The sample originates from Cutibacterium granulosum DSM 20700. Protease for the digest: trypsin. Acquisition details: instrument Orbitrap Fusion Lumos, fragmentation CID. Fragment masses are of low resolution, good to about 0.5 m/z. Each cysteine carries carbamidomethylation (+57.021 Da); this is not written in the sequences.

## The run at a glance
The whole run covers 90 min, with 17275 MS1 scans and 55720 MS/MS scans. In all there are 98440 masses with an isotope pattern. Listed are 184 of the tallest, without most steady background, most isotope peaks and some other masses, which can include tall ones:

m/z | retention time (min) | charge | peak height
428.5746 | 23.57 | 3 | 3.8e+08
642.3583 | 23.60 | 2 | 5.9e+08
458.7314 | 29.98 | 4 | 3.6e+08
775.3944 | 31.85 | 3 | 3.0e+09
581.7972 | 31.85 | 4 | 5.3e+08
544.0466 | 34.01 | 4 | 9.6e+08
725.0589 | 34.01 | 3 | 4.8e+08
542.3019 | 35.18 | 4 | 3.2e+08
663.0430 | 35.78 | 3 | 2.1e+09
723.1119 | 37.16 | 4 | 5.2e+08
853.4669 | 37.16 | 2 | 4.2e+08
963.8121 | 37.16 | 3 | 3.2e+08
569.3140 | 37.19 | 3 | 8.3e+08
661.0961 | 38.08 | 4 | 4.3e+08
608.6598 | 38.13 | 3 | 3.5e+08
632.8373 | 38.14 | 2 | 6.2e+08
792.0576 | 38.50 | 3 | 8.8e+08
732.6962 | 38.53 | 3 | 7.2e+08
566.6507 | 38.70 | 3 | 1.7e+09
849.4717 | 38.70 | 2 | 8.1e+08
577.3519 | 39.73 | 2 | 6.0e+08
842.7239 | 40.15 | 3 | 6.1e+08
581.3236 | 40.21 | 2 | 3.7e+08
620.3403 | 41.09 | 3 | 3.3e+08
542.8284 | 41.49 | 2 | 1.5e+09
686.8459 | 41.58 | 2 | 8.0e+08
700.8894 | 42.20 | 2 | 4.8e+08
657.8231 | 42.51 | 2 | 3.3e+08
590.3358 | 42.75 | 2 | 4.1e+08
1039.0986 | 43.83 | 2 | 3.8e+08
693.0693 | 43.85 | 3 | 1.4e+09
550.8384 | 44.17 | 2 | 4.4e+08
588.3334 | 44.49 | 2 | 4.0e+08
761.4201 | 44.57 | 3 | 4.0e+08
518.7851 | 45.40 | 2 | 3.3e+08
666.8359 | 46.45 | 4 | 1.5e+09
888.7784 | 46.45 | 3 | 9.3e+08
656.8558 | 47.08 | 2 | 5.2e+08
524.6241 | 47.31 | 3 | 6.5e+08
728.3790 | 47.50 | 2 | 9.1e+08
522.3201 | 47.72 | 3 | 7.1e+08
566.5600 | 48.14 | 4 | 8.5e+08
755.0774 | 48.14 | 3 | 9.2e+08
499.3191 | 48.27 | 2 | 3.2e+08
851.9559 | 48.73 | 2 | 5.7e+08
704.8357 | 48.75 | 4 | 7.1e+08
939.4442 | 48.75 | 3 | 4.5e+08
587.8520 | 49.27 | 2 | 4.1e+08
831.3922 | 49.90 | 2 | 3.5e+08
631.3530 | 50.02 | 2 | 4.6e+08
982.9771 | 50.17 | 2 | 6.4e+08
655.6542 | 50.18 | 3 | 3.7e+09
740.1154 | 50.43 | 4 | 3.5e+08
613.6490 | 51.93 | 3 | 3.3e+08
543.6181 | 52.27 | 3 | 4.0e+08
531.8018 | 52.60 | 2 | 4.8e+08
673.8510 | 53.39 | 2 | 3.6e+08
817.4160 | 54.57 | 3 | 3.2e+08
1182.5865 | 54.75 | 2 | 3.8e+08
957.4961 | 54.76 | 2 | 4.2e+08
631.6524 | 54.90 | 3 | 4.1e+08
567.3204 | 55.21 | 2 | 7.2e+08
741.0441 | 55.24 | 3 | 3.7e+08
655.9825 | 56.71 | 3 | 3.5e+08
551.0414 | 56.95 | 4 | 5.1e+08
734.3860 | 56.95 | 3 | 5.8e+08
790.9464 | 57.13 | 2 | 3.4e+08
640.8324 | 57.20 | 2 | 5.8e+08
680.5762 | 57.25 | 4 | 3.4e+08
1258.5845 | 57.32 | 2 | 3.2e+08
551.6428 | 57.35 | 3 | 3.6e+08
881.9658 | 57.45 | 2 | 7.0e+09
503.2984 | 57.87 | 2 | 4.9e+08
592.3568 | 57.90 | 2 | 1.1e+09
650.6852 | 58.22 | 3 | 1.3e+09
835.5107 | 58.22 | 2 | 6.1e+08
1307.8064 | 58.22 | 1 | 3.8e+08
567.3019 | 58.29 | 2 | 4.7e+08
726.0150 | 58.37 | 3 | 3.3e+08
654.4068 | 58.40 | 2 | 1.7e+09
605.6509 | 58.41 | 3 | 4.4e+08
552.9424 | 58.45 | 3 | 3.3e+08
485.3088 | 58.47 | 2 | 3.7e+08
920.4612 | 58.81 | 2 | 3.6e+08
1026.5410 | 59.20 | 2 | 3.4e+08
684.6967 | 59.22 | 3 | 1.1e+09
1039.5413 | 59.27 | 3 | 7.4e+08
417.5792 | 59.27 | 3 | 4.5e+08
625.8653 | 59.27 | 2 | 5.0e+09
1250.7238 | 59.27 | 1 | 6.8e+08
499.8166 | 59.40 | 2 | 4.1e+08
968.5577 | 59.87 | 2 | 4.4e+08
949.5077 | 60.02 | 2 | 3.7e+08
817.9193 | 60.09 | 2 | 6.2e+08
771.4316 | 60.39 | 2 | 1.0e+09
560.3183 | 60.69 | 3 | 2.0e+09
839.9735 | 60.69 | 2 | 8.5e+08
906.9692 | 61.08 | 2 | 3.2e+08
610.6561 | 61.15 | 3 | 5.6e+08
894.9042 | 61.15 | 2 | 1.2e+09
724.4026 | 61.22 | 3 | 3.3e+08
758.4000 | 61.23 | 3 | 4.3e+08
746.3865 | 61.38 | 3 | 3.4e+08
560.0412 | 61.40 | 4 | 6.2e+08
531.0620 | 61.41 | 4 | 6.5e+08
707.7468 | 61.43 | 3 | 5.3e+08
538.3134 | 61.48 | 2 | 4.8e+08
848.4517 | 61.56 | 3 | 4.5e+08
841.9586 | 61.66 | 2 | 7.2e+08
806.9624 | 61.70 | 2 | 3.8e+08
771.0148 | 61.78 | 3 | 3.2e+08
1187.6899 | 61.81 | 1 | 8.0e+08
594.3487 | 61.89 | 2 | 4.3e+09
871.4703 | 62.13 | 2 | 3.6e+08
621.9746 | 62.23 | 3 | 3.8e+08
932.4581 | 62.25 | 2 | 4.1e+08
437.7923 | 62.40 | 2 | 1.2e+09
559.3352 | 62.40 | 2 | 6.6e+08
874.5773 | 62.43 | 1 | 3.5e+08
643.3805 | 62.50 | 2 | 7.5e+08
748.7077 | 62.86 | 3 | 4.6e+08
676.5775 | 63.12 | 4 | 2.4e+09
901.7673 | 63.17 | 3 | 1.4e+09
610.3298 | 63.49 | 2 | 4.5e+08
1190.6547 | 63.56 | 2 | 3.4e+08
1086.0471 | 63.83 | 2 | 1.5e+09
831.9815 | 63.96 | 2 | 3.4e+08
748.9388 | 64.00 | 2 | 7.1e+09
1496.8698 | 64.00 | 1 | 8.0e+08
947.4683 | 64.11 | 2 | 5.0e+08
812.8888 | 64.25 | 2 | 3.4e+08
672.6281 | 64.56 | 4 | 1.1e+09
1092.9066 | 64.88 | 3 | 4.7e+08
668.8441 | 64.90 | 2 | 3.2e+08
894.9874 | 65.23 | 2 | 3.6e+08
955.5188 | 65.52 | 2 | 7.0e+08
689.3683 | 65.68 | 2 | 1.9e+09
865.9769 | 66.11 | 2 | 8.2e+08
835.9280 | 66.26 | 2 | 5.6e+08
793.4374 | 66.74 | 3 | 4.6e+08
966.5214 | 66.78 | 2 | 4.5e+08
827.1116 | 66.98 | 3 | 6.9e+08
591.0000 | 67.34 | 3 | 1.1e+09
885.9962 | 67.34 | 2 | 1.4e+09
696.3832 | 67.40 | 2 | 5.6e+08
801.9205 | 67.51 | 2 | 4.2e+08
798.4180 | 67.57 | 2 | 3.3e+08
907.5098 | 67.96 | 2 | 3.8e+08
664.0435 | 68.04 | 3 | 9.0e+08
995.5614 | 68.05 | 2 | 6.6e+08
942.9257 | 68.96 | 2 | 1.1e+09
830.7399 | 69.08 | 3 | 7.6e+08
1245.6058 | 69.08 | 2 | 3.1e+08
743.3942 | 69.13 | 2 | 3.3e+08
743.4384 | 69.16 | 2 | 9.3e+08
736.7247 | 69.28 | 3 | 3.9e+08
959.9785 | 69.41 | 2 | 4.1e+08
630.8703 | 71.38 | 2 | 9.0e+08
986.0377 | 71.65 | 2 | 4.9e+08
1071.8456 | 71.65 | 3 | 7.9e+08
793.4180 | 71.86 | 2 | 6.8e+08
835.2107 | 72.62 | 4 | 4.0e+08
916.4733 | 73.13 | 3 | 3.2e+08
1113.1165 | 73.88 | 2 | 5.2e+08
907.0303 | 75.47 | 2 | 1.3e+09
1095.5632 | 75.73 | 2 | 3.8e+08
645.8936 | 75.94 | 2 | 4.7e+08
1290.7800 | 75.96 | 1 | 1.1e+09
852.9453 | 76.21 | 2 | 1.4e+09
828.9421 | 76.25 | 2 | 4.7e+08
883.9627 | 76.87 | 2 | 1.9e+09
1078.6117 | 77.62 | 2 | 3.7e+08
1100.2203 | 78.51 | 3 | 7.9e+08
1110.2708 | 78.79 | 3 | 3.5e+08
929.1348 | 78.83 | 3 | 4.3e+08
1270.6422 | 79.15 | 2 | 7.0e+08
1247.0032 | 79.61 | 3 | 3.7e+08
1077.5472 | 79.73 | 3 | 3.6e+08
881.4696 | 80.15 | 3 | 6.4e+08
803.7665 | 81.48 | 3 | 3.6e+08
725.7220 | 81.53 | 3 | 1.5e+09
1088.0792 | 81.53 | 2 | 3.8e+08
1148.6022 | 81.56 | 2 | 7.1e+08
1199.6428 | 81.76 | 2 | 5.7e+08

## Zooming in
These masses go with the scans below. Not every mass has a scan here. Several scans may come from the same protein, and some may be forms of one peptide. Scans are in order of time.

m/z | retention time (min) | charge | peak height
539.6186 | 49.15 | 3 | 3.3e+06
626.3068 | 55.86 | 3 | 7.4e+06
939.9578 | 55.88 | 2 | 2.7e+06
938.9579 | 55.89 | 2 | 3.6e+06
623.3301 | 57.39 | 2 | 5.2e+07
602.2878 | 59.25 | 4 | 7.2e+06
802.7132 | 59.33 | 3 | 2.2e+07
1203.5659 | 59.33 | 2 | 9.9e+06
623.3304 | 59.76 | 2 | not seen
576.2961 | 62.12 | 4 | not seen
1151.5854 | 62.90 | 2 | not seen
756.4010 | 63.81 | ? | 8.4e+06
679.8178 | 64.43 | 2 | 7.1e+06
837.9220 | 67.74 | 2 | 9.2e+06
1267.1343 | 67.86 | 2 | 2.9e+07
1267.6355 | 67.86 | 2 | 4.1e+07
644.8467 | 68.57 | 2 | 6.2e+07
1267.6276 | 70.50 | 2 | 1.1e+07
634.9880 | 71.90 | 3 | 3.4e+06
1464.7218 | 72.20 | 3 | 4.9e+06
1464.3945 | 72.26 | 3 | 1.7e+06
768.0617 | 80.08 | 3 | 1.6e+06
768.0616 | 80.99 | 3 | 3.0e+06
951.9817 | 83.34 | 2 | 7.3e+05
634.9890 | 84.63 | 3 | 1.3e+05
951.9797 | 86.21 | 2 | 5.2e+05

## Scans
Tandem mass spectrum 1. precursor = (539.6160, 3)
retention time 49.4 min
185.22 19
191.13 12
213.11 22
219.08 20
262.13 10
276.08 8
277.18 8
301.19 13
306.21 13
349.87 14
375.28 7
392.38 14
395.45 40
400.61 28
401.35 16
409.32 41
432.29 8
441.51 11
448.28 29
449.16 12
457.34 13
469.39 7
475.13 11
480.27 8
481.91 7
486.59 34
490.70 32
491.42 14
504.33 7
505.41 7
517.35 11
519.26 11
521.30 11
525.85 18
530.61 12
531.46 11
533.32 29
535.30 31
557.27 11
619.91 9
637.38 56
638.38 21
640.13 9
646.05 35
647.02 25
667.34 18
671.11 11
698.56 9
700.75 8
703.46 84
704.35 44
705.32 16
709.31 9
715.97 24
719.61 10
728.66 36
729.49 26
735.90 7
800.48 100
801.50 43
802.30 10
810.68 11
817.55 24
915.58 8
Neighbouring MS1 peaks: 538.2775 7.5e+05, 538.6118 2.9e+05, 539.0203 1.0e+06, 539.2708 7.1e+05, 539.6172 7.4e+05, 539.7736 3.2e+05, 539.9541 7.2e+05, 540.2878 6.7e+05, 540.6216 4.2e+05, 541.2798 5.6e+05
Candidate sequences:
  ADGKGQFLYVYIDK | confident
Marked peaks:
  262.13 y2
  375.28 y3
  409.32 b8^2+
  457.34 y7^2+
  481.91 b9-H2O^2+
  490.70 b9^2+
  521.30 y4-NH3
  557.27 b6
  637.38 y5
  638.38 y5 13C
  715.97 y12^2+
  735.90 b13^2+
  800.48 y6
  801.50 y6 13C
  817.55 b8

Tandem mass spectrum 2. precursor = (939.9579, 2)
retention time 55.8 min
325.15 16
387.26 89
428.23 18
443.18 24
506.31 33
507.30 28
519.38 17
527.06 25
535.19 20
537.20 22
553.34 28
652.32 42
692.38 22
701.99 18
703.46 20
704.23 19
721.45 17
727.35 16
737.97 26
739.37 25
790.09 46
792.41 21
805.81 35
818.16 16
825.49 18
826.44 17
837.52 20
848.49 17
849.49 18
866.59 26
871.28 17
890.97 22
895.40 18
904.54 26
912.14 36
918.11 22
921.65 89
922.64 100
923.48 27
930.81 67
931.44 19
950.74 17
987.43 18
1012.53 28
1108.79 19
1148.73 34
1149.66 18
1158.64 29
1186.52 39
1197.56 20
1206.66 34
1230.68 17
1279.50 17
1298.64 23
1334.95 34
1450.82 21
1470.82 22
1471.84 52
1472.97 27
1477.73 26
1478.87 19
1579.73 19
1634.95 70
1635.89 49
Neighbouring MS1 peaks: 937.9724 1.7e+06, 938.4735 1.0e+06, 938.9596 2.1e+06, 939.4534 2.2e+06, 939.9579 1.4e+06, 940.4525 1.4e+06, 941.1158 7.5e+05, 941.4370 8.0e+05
Candidate sequences:
  WIEDGAGHYGVWVYPK via the M+2 peak | tentative
Marked peaks:
  506.31 y4
  692.38 y5
  848.49 y7 or b8-H2O
  866.59 b8
  1148.73 y9
  1149.66 y9 13C
  1470.82 b13

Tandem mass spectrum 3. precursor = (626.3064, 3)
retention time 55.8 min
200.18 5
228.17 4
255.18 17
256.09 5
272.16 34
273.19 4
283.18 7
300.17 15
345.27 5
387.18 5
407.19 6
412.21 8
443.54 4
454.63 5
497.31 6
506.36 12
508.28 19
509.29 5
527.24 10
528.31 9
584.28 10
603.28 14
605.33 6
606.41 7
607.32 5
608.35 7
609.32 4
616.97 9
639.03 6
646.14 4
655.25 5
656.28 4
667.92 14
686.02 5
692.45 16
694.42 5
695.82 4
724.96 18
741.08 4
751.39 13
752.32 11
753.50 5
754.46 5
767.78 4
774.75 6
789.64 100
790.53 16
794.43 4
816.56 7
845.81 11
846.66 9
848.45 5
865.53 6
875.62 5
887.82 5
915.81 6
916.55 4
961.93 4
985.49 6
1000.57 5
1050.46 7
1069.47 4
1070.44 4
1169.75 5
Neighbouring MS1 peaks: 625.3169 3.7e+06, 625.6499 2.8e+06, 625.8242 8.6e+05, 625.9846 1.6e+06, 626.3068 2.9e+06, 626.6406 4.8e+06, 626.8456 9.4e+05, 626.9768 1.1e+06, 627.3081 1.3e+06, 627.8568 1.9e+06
Candidate sequences:
  WIEDGAGHYGVWVYPK | confident
Marked peaks:
  272.16 a2
  300.17 b2
  407.19 y3
  506.36 y4 or y8^2+
  584.28 b11-H2O^2+ or b5-NH3
  603.28 y10^2+
  639.03 y11^2+
  692.45 y5
  724.96 y13^2+
  789.64 y14^2+
  845.81 y15^2+

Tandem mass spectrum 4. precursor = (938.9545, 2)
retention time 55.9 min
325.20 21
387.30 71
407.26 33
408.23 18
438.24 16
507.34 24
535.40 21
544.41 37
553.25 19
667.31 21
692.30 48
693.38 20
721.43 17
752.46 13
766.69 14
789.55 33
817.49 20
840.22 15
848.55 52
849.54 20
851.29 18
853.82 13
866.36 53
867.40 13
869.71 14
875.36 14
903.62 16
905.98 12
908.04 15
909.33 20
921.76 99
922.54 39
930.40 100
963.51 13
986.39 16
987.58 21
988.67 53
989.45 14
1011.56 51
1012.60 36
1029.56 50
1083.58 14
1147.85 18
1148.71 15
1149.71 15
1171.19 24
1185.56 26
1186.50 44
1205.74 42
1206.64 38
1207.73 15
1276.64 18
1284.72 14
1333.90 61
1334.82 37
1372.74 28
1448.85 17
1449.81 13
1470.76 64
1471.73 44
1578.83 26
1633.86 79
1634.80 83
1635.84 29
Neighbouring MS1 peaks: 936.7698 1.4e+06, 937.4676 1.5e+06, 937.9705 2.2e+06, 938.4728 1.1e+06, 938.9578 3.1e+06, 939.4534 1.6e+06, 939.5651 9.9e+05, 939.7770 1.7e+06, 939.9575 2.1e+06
Same neutral mass as scan 3, at another charge and at about the same time. Recurring here: that scan's y3, y5 and y14^2+.
Candidate sequences:
  WIEDGAGHYGVWVYPK | confident
Marked peaks:
  407.26 y3
  544.41 b4
  692.30 y5
  693.38 y5 13C
  789.55 y14^2+
  817.49 b14^2+
  848.55 y7
  849.54 y7 13C
  866.36 b8
  867.40 b8 13C
  930.40 prec-H2O^2+
  1011.56 y8
  1012.60 y8 13C
  1029.56 b9
  1185.56 b11
  1205.74 y10
  1206.64 y10 13C
  1276.64 y11
  1333.90 y12
  1334.82 y12 13C
  1448.85 y13
  1449.81 y13 13C
  1470.76 b13
  1471.73 b13 13C
  1633.86 b14
  1634.80 b14 13C

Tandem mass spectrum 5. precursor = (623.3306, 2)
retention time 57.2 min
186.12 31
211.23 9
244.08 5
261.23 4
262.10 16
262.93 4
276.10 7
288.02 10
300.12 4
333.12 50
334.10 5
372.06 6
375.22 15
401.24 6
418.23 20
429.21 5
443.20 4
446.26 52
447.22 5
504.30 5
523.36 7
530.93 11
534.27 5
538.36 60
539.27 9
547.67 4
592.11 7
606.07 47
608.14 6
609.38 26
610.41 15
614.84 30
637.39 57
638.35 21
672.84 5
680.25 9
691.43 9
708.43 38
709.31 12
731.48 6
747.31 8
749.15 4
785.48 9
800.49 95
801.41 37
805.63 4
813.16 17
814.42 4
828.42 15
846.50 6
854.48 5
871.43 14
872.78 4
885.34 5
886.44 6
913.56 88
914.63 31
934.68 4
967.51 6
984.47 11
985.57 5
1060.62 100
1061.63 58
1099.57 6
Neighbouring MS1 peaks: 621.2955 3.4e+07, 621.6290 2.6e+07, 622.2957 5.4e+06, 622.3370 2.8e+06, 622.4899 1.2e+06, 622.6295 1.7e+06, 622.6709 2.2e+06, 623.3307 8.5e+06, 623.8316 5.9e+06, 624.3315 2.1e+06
Compared with scan 1, the neutral mass is about 371.18 Da lighter. Recurring here: that scan's y2, y3, y5 and y6. Moved by the same mass: scan 1's b6 to 186.12 (b2 here), b8 to 446.26 (b4 here).
Candidate sequences:
  GQFLYVYIDK | confident
Marked peaks:
  186.12 b2
  244.08 y2-H2O
  262.10 y2
  333.12 b3
  375.22 y3
  418.23 a4
  429.21 b4-NH3
  446.26 b4
  447.22 b4 13C
  530.93 y8^2+
  538.36 y4
  539.27 y4 13C
  609.38 b5
  637.39 y5
  638.35 y5 13C
  691.43 b6-NH3
  708.43 b6
  709.31 b6 13C
  800.49 y6
  801.41 y6 13C
  854.48 b7-NH3
  871.43 b7
  913.56 y7
  914.63 y7 13C
  967.51 b8-NH3
  984.47 b8
  985.57 b8 13C
  1060.62 y8
  1061.63 y8 13C
  1099.57 b9

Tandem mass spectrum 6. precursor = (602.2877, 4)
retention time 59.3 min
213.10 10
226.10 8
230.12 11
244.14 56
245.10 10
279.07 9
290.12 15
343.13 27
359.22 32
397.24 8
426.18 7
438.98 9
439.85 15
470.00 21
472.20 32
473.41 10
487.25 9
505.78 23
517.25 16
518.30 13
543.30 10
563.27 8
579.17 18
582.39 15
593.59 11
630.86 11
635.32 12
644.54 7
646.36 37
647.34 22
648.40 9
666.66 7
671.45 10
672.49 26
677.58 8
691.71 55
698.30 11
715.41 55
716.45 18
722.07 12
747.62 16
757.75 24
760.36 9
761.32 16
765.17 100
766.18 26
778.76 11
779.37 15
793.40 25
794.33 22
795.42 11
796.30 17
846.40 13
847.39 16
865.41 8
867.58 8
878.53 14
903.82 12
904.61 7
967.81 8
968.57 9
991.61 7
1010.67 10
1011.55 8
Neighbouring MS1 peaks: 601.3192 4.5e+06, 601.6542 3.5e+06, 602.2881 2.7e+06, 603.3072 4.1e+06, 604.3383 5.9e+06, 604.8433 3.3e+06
Candidate sequences:
  DKDGNYNLKDFAFYDQLDPK | fairly confident
Marked peaks:
  226.10 b2-H2O or y2-H2O
  244.14 y2 or b2
  359.22 y3 or b3
  439.85 y7^2+
  472.20 y4
  582.39 b10^2+ or y5-H2O
  691.71 b12^2+
  698.30 y6-NH3
  715.41 y6
  716.45 y6 13C
  765.17 b13^2+
  779.37 a7
  846.40 b14^2+
  878.53 y7
  903.82 b15^2+
  967.81 b16^2+

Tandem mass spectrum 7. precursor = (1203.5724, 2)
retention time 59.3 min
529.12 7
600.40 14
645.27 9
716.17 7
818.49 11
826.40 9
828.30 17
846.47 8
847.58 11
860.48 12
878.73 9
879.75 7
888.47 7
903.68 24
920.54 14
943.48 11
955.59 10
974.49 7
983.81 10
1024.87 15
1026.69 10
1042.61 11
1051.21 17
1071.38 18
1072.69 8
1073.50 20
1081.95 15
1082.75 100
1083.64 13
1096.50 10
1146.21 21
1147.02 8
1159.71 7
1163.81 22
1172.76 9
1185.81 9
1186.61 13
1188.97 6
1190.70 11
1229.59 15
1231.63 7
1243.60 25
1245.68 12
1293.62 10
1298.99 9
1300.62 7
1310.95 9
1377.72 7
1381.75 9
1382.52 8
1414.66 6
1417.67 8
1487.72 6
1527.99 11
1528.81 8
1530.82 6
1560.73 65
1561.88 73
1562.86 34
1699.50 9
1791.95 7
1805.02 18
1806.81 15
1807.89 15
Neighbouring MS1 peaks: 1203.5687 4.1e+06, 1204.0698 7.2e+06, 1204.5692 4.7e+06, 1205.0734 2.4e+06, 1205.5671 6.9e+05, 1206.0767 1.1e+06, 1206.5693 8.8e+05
Candidate sequences:
  DKDGNYNLKDFAFYDQLDPK | confident
Marked peaks:
  600.40 y5
  846.47 b14^2+
  860.48 y7-H2O
  920.54 b8
  1024.87 y17^2+ or b17^2+
  1081.95 y18^2+ or b18^2+
  1096.50 y9
  1146.21 y19^2+
  1163.81 b10
  1243.60 y10
  1293.62 b11-NH3
  1381.75 b12
  1806.81 b15
  1807.89 b15 13C

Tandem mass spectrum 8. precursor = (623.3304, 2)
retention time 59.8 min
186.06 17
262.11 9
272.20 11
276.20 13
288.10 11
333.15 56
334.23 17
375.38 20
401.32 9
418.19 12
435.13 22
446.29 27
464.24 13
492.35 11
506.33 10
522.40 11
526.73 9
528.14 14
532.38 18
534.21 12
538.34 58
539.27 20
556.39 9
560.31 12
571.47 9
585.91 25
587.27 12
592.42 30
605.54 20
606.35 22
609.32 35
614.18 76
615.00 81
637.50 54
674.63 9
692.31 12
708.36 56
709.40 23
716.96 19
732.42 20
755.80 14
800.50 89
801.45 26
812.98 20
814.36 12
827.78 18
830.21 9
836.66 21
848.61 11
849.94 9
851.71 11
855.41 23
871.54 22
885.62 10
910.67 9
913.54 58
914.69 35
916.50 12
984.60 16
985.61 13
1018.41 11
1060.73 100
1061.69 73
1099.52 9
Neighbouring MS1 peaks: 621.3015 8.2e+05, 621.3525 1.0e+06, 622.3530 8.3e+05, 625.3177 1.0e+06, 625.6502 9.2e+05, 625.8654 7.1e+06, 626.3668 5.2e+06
Same precursor as scan 5, but 3 min later. The peaks in common include that scan's b9, y2, y3, y4, y5, y6, y7 and y8.
Candidate sequences:
  GQFLYVYIDK | confident
Marked peaks:
  186.06 b2
  262.11 y2
  333.15 b3
  375.38 y3
  446.29 b4
  538.34 y4
  539.27 y4 13C
  592.42 b5-NH3
  609.32 b5
  614.18 prec-H2O^2+
  637.50 y5
  708.36 b6
  709.40 b6 13C
  800.50 y6
  801.45 y6 13C
  871.54 b7
  913.54 y7
  914.69 y7 13C
  984.60 b8
  985.61 b8 13C
  1060.73 y8
  1061.69 y8 13C
  1099.52 b9

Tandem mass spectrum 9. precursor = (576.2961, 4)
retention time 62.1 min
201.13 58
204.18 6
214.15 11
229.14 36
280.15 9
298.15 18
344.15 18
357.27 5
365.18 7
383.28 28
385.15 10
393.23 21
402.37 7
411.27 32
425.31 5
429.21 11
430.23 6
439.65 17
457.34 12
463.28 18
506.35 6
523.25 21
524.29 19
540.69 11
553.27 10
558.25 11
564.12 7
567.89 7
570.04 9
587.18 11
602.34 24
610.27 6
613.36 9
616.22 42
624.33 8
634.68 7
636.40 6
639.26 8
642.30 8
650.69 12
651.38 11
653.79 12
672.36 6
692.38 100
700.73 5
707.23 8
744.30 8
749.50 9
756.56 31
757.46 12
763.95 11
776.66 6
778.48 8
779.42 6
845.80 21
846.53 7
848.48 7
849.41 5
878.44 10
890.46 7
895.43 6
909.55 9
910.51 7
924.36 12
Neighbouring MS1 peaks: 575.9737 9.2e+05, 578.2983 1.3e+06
Candidate sequences:
  DLDLGVYLLQETDSHGKVDGK | confident
Marked peaks:
  201.13 a2
  204.18 y2
  229.14 b2
  344.15 b3
  429.21 a4
  457.34 b4
  587.18 y11^2+
  613.36 b6
  616.22 y17^3+
  650.69 y12^2+
  692.38 y19^3+
  763.95 y14^2+
  845.80 y15^2+

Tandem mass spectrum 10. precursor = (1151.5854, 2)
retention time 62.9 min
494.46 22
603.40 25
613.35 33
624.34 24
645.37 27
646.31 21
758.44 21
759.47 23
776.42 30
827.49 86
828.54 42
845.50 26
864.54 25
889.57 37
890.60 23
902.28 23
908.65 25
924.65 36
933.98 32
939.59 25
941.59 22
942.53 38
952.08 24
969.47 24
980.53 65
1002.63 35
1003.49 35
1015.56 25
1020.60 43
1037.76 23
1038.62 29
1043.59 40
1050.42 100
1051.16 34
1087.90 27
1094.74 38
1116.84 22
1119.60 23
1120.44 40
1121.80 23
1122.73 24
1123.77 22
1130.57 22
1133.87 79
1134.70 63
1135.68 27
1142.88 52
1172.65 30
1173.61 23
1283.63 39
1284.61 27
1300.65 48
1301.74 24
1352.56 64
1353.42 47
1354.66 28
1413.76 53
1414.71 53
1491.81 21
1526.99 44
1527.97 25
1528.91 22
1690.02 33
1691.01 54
Candidate sequences:
  DLDLGVYLLQETDSHGKVDGK | confident
Marked peaks:
  603.40 y6
  613.35 b6
  758.44 b7-H2O
  776.42 b7
  827.49 y8
  828.54 y8 13C
  845.50 y15^2+
  889.57 b8
  890.60 b8 13C
  942.53 y9
  1002.63 b9
  1037.76 y19^2+
  1043.59 y10
  1130.57 b10
  1142.88 prec-H2O^2+
  1172.65 y11
  1173.61 y11 13C
  1300.65 y12
  1301.74 y12 13C
  1413.76 y13
  1414.71 y13 13C
  1526.99 y14
  1527.97 y14 13C
  1690.02 y15

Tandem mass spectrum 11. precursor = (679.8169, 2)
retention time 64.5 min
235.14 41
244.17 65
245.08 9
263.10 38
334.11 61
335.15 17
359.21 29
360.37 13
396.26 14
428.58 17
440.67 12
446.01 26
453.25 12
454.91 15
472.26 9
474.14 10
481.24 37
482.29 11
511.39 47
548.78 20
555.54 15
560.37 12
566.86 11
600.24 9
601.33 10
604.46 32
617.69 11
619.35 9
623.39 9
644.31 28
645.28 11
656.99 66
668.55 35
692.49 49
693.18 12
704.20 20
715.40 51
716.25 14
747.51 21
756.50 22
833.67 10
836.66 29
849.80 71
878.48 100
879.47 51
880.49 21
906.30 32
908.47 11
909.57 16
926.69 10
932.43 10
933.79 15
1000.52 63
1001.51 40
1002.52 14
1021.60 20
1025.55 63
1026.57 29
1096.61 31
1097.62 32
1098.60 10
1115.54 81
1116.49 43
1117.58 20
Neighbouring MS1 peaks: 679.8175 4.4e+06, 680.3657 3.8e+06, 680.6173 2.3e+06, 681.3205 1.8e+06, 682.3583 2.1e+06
Compared with scan 6, this peptide measures about 1047.50 Da lighter. Shared peaks include that scan's y4, y6 and y7.
Candidate sequences:
  DFAFYDQLDPK | confident
Marked peaks:
  235.14 a2
  244.17 y2
  263.10 b2
  334.11 b3
  359.21 y3
  453.25 a4
  472.26 y4
  481.24 b4
  482.29 b4 13C
  548.78 y9^2+
  600.24 y5
  644.31 b5
  645.28 b5 13C
  715.40 y6
  716.25 y6 13C
  878.48 y7
  879.47 y7 13C
  1000.52 b8
  1001.51 b8 13C
  1025.55 y8
  1026.57 y8 13C
  1096.61 y9
  1115.54 b9
  1116.49 b9 13C

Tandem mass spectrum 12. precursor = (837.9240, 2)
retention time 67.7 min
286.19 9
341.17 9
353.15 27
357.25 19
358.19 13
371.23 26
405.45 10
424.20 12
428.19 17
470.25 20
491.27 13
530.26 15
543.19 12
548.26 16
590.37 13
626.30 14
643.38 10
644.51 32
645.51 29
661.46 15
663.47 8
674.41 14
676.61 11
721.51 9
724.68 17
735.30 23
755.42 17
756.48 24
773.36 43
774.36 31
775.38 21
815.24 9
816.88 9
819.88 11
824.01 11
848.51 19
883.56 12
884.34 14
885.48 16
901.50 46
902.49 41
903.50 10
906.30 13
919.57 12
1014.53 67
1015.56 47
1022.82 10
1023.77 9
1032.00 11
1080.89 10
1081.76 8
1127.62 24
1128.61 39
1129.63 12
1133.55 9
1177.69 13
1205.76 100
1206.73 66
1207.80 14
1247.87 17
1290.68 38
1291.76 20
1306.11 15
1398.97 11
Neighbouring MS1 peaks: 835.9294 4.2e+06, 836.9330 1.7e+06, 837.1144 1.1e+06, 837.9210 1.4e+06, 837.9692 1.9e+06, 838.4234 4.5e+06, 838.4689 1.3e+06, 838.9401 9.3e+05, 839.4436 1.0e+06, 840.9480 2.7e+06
Candidate sequences:
  DLGVYLLQETDSHGK | confident
Marked peaks:
  286.19 b3
  341.17 y3
  357.25 a4
  428.19 y4
  530.26 b5-H2O
  543.19 y5
  548.26 b5
  626.30 y6-H2O
  643.38 b6-H2O
  644.51 y6
  661.46 b6
  756.48 b7-H2O
  773.36 y7
  885.48 b8-NH3
  901.50 y8
  1014.53 y9
  1015.56 y9 13C
  1127.62 y10
  1290.68 y11
  1291.76 y11 13C

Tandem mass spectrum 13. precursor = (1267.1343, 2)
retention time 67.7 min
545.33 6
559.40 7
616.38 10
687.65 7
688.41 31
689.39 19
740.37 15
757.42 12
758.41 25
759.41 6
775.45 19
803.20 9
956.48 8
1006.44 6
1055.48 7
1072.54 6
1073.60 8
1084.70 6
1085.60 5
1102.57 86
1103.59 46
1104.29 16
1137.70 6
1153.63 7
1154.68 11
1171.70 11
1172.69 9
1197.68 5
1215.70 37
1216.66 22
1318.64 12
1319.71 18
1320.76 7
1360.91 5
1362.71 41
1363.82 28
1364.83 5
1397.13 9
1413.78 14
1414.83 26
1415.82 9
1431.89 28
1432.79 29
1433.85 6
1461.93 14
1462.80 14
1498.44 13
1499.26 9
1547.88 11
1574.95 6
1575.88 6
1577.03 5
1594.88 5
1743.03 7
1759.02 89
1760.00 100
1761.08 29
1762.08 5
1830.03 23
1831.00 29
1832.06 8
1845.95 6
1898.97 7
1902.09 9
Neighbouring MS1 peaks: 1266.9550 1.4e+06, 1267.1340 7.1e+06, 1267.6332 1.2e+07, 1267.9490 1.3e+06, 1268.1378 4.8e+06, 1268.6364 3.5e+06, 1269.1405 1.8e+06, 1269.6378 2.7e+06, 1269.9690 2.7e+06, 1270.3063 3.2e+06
Candidate sequences:
  AQTFNAAAPSLVFLPTTDPTNNDK | fairly confident
Marked peaks:
  545.33 b5-NH3
  616.38 b6-NH3
  688.41 y6
  757.42 b8-H2O
  758.41 b8-NH3
  759.41 b8-NH3 13C
  775.45 b8
  1055.48 b11-NH3
  1072.54 b11
  1084.70 y10-H2O
  1102.57 y10
  1103.59 y10 13C
  1153.63 b12-H2O
  1154.68 b12-NH3
  1171.70 b12
  1172.69 b12 13C
  1197.68 y11-H2O
  1215.70 y11
  1216.66 y11 13C
  1318.64 b13
  1362.71 y12
  1363.82 y12 13C
  1413.78 b14-H2O
  1414.83 b14-NH3
  1415.82 b14-NH3 13C
  1431.89 b14
  1432.79 b14 13C
  1461.93 y13
  1462.80 y13 13C
  1574.95 y14
  1575.88 y14 13C
  1759.02 y16
  1760.00 y16 13C
  1830.03 y17
  1831.00 y17 13C
  1845.95 b18

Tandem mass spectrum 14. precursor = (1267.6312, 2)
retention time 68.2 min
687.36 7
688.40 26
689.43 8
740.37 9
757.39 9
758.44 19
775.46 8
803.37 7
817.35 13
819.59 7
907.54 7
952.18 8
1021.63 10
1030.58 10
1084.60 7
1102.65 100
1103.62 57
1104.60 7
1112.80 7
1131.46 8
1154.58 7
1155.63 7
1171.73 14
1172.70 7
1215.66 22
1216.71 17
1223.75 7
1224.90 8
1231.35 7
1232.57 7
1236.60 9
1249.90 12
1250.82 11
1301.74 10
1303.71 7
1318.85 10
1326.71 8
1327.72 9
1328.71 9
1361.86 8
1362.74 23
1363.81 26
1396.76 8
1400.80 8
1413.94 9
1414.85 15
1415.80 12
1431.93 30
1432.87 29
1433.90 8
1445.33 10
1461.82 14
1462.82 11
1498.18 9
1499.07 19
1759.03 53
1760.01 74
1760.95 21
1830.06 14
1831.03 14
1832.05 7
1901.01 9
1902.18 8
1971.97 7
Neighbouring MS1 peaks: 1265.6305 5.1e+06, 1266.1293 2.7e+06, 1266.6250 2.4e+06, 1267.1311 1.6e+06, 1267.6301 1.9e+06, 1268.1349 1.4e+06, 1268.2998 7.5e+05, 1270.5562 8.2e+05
Candidate sequences:
  AQTFNAAAPSLVFLPTTDPTNNDK via the M+1 peak | fairly confident
Marked peaks:
  687.36 b7-NH3
  688.40 y6
  689.43 y6 13C
  757.39 b8-H2O
  758.44 b8-NH3
  775.46 b8
  803.37 y7
  1084.60 y10-H2O
  1102.65 y10
  1103.62 y10 13C
  1154.58 b12-NH3
  1171.73 b12
  1172.70 b12 13C
  1215.66 y11
  1216.71 y11 13C
  1301.74 b13-NH3
  1318.85 b13
  1362.74 y12
  1413.94 b14-H2O
  1414.85 b14-NH3
  1415.80 b14-NH3 13C
  1431.93 b14
  1432.87 b14 13C
  1461.82 y13
  1462.82 y13 13C
  1759.03 y16
  1830.06 y17
  1831.03 y17 13C
  1901.01 y18
  1902.18 y18 13C
  1971.97 y19

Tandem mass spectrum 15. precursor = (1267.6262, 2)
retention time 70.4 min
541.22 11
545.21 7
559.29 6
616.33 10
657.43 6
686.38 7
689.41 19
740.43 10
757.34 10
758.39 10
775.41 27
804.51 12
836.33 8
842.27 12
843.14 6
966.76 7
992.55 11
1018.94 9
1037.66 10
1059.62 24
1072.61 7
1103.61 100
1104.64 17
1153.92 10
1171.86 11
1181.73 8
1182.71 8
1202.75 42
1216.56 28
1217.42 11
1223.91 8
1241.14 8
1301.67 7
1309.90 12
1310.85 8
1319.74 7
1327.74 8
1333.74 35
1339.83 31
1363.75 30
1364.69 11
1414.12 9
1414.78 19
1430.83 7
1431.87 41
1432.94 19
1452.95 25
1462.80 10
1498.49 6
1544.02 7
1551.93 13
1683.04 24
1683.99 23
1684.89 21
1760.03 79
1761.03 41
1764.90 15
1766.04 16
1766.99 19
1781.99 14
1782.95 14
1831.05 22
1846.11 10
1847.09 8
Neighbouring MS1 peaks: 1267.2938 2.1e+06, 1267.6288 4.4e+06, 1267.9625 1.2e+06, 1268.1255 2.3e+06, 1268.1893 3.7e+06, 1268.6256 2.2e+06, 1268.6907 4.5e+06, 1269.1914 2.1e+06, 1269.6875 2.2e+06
Candidate sequences:
  AQTFNAAAPSLVFLPTTDPTN(deam)NDK | tentative
  AQTFNAAAPSLVFLPTTDPTNN(deam)DK | tentative
Marked peaks (best match):
  545.21 b5-NH3
  616.33 b6-NH3
  686.38 b7-H2O
  689.41 y6
  757.34 b8-H2O
  775.41 b8
  804.51 y7
  1072.61 b11
  1103.61 y10
  1104.64 y10 13C
  1216.56 y11
  1217.42 y11 13C
  1301.67 b13-NH3
  1363.75 y12
  1364.69 y12 13C
  1414.78 b14-NH3
  1431.87 b14
  1432.94 b14 13C
  1462.80 y13
  1760.03 y16
  1761.03 y16 13C
  1831.05 y17
  1846.11 b18
  1847.09 b18 13C

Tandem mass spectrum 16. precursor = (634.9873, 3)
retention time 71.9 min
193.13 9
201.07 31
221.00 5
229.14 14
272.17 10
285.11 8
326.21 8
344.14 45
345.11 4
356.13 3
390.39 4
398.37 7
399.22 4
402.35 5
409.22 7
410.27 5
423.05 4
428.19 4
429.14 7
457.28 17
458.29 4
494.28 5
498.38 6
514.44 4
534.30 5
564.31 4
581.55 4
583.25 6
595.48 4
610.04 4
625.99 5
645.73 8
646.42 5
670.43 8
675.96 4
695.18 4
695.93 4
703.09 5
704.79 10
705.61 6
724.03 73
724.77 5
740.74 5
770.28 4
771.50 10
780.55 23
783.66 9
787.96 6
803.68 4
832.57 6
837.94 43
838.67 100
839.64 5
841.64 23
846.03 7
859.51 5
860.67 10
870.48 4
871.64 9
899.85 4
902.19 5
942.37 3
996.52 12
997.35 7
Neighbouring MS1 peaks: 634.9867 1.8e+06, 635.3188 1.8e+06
Compared with scan 9, this peptide measures about 399.22 Da lighter. The peaks in common include scan 9's b2, b3 and b4. Shifted by that mass, divided by the ion's charge: scan 9's y14^2+ to 564.31 (y10^2+ here).
Candidate sequences:
  DLDLGVYLLQETDSHGK | confident
Marked peaks:
  201.07 a2
  229.14 b2
  272.17 y5^2+
  326.21 b3-H2O
  344.14 b3
  428.19 y4
  457.28 b4
  458.29 b4 13C
  564.31 y10^2+
  724.03 y13^2+
  771.50 y14-H2O^2+
  780.55 y14^2+
  837.94 y15^2+
  841.64 b15-H2O^2+
  996.52 y9-H2O
  997.35 y9-H2O 13C

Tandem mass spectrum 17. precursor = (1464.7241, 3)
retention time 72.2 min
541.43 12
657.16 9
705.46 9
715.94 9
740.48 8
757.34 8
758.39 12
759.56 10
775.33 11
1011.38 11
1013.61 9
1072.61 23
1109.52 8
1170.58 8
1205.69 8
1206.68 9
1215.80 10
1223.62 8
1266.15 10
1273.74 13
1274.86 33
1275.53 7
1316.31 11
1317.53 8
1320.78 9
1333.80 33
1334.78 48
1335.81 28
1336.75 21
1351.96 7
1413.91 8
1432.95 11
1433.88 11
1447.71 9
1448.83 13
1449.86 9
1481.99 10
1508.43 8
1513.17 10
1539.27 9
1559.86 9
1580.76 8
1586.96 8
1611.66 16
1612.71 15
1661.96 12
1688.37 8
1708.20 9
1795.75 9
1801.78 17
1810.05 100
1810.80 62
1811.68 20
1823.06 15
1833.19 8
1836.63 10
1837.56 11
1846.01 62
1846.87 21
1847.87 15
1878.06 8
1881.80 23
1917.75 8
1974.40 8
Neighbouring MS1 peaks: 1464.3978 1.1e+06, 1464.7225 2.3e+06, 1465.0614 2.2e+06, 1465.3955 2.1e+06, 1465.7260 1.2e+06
Candidate sequences:
  AQTFNAAAPSLVFLPTTDPTNNDKWIEDGAGHYGVWVYPK via the M+1 peak | tentative
  AQTFNAAAPSLVFLPTTDPTNN(deam)DKWIEDGAGHYGVWVYPK | doubtful
  AQTFNAAAPSLVFLPTTDPTN(deam)NDKWIEDGAGHYGVWVYPK | doubtful
Marked peaks (best match):
  757.34 b8-H2O
  758.39 b8-NH3
  775.33 b8
  1011.38 y8
  1013.61 b20-H2O^2+
  1072.61 b11
  1205.69 y10
  1206.68 y32^3+
  1273.74 y22^2+
  1333.80 y12
  1413.91 b14-H2O
  1448.83 y13
  1449.86 y13 13C
  1559.86 y14-H2O
  1846.01 b18
  1846.87 b18 13C

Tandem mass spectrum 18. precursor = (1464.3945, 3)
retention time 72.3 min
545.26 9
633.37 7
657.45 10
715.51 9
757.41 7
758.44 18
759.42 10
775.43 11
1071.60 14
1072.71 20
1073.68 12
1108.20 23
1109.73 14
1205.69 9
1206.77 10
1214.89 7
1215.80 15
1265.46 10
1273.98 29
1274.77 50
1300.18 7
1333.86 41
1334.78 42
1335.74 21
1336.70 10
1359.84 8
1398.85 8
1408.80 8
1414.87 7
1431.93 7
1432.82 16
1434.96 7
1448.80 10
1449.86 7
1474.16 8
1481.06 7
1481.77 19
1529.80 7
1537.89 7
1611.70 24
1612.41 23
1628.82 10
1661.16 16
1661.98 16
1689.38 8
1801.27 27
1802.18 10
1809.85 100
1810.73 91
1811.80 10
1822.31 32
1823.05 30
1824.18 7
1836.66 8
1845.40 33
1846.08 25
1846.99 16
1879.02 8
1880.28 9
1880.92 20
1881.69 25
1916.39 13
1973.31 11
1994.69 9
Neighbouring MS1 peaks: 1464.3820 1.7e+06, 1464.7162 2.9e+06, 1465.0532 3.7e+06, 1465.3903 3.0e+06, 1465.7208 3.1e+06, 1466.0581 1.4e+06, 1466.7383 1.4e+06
Compared with scan 13, this peptide measures about 1857.91 Da heavier. Recurring here: that scan's b8, b11, b14 and b18.
Candidate sequences:
  AQTFNAAAPSLVFLPTTDPTNNDKWIEDGAGHYGVWVYPK | tentative
Marked peaks:
  545.26 b5-NH3
  633.37 b6
  757.41 b8-H2O
  758.44 b8-NH3
  759.42 b8-NH3 13C
  775.43 b8
  1072.71 b11
  1073.68 b11 13C
  1205.69 y10
  1273.98 y22^2+
  1333.86 y12
  1334.78 y12 13C
  1398.85 b26-H2O^2+
  1414.87 b14-NH3
  1431.93 b14
  1434.96 y39-H2O^3+
  1448.80 y13
  1449.86 y13 13C
  1481.06 y26^2+
  1529.80 b28^2+
  1801.27 b34^2+
  1846.08 b18
  1846.99 b18 13C
  1880.28 y34^2+

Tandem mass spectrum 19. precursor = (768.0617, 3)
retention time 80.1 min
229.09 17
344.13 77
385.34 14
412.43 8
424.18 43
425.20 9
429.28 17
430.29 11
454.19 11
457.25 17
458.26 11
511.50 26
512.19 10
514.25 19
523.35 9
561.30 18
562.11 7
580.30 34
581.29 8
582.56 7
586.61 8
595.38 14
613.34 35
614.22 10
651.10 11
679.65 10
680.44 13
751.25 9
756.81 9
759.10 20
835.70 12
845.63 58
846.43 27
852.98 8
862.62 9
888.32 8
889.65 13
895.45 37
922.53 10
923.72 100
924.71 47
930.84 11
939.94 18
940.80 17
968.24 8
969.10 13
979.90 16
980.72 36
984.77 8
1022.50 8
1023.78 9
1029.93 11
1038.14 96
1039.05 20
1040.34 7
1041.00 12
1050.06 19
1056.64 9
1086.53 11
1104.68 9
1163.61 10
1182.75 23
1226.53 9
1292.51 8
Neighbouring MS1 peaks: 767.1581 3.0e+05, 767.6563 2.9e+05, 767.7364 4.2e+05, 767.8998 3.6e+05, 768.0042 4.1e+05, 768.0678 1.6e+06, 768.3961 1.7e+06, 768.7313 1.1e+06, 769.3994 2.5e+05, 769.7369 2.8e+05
Same neutral mass as scan 9, in a different charge state, but 18 min later. Recurring here: scan 9's b2, b3, b4, b6, y12^2+ and y15^2+.
Candidate sequences:
  DLDLGVYLLQETDSHGKVDGK | fairly confident
Marked peaks:
  229.09 b2
  344.13 b3
  429.28 a4
  457.25 b4
  514.25 b5
  586.61 y11^2+
  595.38 b6-H2O
  613.34 b6
  614.22 b6 13C
  651.10 y12^2+
  845.63 y15^2+
  895.45 y16^2+
  923.72 y17^2+
  979.90 y18^2+
  1041.00 b19-H2O^2+
  1050.06 b19^2+

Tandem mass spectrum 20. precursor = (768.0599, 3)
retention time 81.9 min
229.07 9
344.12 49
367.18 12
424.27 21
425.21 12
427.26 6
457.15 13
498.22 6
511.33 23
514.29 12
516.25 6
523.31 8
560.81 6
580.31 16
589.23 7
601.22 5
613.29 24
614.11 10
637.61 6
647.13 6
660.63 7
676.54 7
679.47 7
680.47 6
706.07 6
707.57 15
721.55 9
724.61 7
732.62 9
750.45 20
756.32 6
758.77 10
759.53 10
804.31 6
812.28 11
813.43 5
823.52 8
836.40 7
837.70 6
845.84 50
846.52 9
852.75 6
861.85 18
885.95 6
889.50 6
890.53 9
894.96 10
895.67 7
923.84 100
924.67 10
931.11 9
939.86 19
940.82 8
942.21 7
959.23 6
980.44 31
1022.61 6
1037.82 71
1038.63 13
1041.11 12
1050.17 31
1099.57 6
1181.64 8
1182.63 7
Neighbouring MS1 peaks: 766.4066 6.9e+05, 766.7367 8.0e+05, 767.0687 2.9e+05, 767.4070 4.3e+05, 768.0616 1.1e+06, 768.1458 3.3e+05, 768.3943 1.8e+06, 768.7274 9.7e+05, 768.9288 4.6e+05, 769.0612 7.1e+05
The same neutral mass as scan 10, at another charge, but 19 min later. Shared peaks include that scan's b6, b8, y15^2+ and y19^2+.
Candidate sequences:
  DLDLGVYLLQETDSHGKVDGK | fairly confident
Marked peaks:
  229.07 b2
  344.12 b3
  457.15 b4
  514.29 b5
  613.29 b6
  614.11 b6 13C
  707.57 y13^2+
  836.40 y15-H2O^2+
  845.84 y15^2+
  885.95 y16-H2O^2+
  889.50 b8
  894.96 y16^2+
  923.84 y17^2+
  980.44 y18^2+
  1037.82 y19^2+
  1041.11 b19-H2O^2+
  1050.17 b19^2+

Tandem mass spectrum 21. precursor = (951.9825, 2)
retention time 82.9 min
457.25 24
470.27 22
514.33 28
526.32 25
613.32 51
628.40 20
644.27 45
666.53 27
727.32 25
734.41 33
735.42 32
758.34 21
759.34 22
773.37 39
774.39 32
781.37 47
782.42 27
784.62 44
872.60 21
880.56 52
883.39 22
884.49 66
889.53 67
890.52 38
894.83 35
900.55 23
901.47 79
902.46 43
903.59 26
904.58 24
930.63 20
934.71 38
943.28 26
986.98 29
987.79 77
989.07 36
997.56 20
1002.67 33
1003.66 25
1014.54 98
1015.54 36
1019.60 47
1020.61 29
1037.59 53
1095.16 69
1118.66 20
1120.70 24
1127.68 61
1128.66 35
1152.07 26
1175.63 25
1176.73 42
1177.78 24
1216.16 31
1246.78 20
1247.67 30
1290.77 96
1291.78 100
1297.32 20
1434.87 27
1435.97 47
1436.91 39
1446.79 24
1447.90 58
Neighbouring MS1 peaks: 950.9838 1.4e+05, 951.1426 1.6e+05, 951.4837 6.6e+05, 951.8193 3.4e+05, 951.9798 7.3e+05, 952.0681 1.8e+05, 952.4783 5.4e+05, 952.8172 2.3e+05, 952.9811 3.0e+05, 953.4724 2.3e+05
Relative to scan 12, this peptide measures about 228.12 Da heavier. The peaks in common include scan 12's y6, y7, y8, y9, y10 and y11. Moved by the same mass: that scan's b3 to 514.33 (b5 here), b6 to 889.53 (b8 here).
Candidate sequences:
  DLDLGVYLLQETDSHGK | confident
Marked peaks:
  457.25 b4
  514.33 b5
  526.32 y5-NH3
  613.32 b6
  644.27 y6
  758.34 b7-H2O
  773.37 y7
  883.39 y8-H2O
  889.53 b8
  890.52 b8 13C
  901.47 y8
  902.46 y8 13C
  943.28 prec-H2O^2+
  997.56 y9-NH3
  1002.67 b9
  1003.66 b9 13C
  1014.54 y9
  1015.54 y9 13C
  1127.68 y10
  1128.66 y10 13C
  1290.77 y11
  1446.79 y13

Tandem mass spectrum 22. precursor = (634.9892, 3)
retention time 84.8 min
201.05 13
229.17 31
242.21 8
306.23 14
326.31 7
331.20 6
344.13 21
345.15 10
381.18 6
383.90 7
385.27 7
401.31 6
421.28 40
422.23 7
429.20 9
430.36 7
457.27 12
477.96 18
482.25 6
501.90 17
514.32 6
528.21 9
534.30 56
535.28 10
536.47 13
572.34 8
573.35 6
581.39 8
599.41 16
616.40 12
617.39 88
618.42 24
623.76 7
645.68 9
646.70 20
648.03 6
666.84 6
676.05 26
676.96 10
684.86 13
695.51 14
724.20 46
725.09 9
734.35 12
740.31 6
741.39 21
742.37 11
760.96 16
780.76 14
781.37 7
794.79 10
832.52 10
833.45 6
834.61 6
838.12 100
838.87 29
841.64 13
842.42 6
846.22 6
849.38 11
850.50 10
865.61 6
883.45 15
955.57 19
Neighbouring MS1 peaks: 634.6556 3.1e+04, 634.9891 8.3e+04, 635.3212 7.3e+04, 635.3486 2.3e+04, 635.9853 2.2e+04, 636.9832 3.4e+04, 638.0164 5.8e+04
The same precursor as scan 16, but 13 min later. The peaks in common include scan 16's b2, b3, b4, y13^2+, y14^2+ and y15^2+.
Candidate sequences:
  DLDLGVYLLQETDSHGK | fairly confident
Marked peaks:
  201.05 a2
  229.17 b2
  344.13 b3
  429.20 a4
  457.27 b4
  501.90 b9^2+
  514.32 b5
  645.68 y11^2+
  695.51 y12^2+
  724.20 y13^2+
  780.76 y14^2+
  838.12 y15^2+
  841.64 b15-H2O^2+

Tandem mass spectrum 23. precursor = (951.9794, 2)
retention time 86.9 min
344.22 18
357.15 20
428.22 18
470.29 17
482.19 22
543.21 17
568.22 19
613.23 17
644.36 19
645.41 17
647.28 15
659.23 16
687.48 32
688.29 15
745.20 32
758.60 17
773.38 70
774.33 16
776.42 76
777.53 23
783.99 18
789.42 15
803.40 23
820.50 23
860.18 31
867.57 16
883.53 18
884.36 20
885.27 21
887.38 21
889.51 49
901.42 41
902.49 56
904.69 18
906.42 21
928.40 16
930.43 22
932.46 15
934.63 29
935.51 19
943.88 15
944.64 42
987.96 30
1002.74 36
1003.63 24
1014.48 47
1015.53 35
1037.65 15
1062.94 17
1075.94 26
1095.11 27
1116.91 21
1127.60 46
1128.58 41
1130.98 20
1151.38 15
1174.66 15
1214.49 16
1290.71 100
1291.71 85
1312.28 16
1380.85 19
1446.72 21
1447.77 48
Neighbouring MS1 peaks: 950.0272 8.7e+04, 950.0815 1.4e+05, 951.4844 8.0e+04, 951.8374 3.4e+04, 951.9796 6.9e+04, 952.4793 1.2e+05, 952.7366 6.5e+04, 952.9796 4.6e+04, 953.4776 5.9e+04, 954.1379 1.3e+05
Same precursor as scan 21, but 4 min later. Shared peaks include that scan's b8, y6, y7, y8, y9, y10, y11 and y13.
Candidate sequences:
  DLDLGVYLLQETDSHGK | confident
Marked peaks:
  344.22 b3
  428.22 y4
  543.21 y5
  613.23 b6
  644.36 y6
  773.38 y7
  774.33 y7 13C
  776.42 b7
  777.53 b7 13C
  884.36 y8-NH3
  889.51 b8
  901.42 y8
  1014.48 y9
  1015.53 y9 13C
  1127.60 y10
  1128.58 y10 13C
  1290.71 y11
  1291.71 y11 13C
  1446.72 y13

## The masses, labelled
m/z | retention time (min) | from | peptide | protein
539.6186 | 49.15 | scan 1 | ADGKGQFLYVYIDK | Uncharacterized protein (A0A9X5LUT5)
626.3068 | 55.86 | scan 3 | WIEDGAGHYGVWVYPK | Uncharacterized protein (A0A9X5LUT5)
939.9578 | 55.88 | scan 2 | WIEDGAGHYGVWVYPK via the M+2 peak (only a guess) | Uncharacterized protein (A0A9X5LUT5), if the peptide is right
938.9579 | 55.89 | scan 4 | WIEDGAGHYGVWVYPK | Uncharacterized protein (A0A9X5LUT5)
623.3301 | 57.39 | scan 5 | GQFLYVYIDK | Uncharacterized protein (A0A9X5LUT5)
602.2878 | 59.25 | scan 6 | DKDGNYNLKDFAFYDQLDPK | Uncharacterized protein (A0A9X5LUT5)
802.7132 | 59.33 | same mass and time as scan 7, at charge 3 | DKDGNYNLKDFAFYDQLDPK | Uncharacterized protein (A0A9X5LUT5)
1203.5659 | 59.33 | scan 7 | DKDGNYNLKDFAFYDQLDPK | Uncharacterized protein (A0A9X5LUT5)
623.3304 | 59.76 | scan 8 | GQFLYVYIDK | Uncharacterized protein (A0A9X5LUT5)
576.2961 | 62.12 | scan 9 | DLDLGVYLLQETDSHGKVDGK | Uncharacterized protein (A0A9X5LUT5)
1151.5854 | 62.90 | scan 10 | DLDLGVYLLQETDSHGKVDGK | Uncharacterized protein (A0A9X5LUT5)
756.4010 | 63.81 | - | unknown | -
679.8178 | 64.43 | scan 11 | DFAFYDQLDPK | Uncharacterized protein (A0A9X5LUT5)
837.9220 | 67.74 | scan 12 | DLGVYLLQETDSHGK | Uncharacterized protein (A0A9X5LUT5)
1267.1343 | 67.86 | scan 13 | AQTFNAAAPSLVFLPTTDPTNNDK | Uncharacterized protein (A0A9X5LUT5)
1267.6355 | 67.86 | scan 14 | AQTFNAAAPSLVFLPTTDPTNNDK via the M+1 peak | Uncharacterized protein (A0A9X5LUT5)
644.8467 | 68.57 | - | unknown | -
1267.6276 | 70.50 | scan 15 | AQTFNAAAPSLVFLPTTDPTN(deam)NDK (site uncertain) | Uncharacterized protein (A0A9X5LUT5)
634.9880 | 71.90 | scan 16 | DLDLGVYLLQETDSHGK | Uncharacterized protein (A0A9X5LUT5)
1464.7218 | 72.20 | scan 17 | AQTFNAAAPSLVFLPTTDPTNNDKWIEDGAGHYGVWVYPK via the M+1 peak (only a guess) | Uncharacterized protein (A0A9X5LUT5), if the peptide is right
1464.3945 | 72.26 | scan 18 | AQTFNAAAPSLVFLPTTDPTNNDKWIEDGAGHYGVWVYPK (uncertain) | Uncharacterized protein (A0A9X5LUT5), if the peptide is right
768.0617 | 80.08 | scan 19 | DLDLGVYLLQETDSHGKVDGK | Uncharacterized protein (A0A9X5LUT5)
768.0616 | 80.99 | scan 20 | DLDLGVYLLQETDSHGKVDGK | Uncharacterized protein (A0A9X5LUT5)
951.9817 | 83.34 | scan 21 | DLDLGVYLLQETDSHGK | Uncharacterized protein (A0A9X5LUT5)
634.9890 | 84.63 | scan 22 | DLDLGVYLLQETDSHGK | Uncharacterized protein (A0A9X5LUT5)
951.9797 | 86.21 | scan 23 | DLDLGVYLLQETDSHGK | Uncharacterized protein (A0A9X5LUT5)

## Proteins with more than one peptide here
- Scans 1, 3, 4, 5, 6, 7, 8, 9, 10, 11, 12, 13, 14, 15, 16, 19, 20, 21, 22 and 23: 9 peptides of Uncharacterized protein (L860_00850, A0A9X5LUT5). These scans cover residues 134-194, 229-248 and 279-292 of its 552 residues. Scans 2, 17 and 18 may belong here too.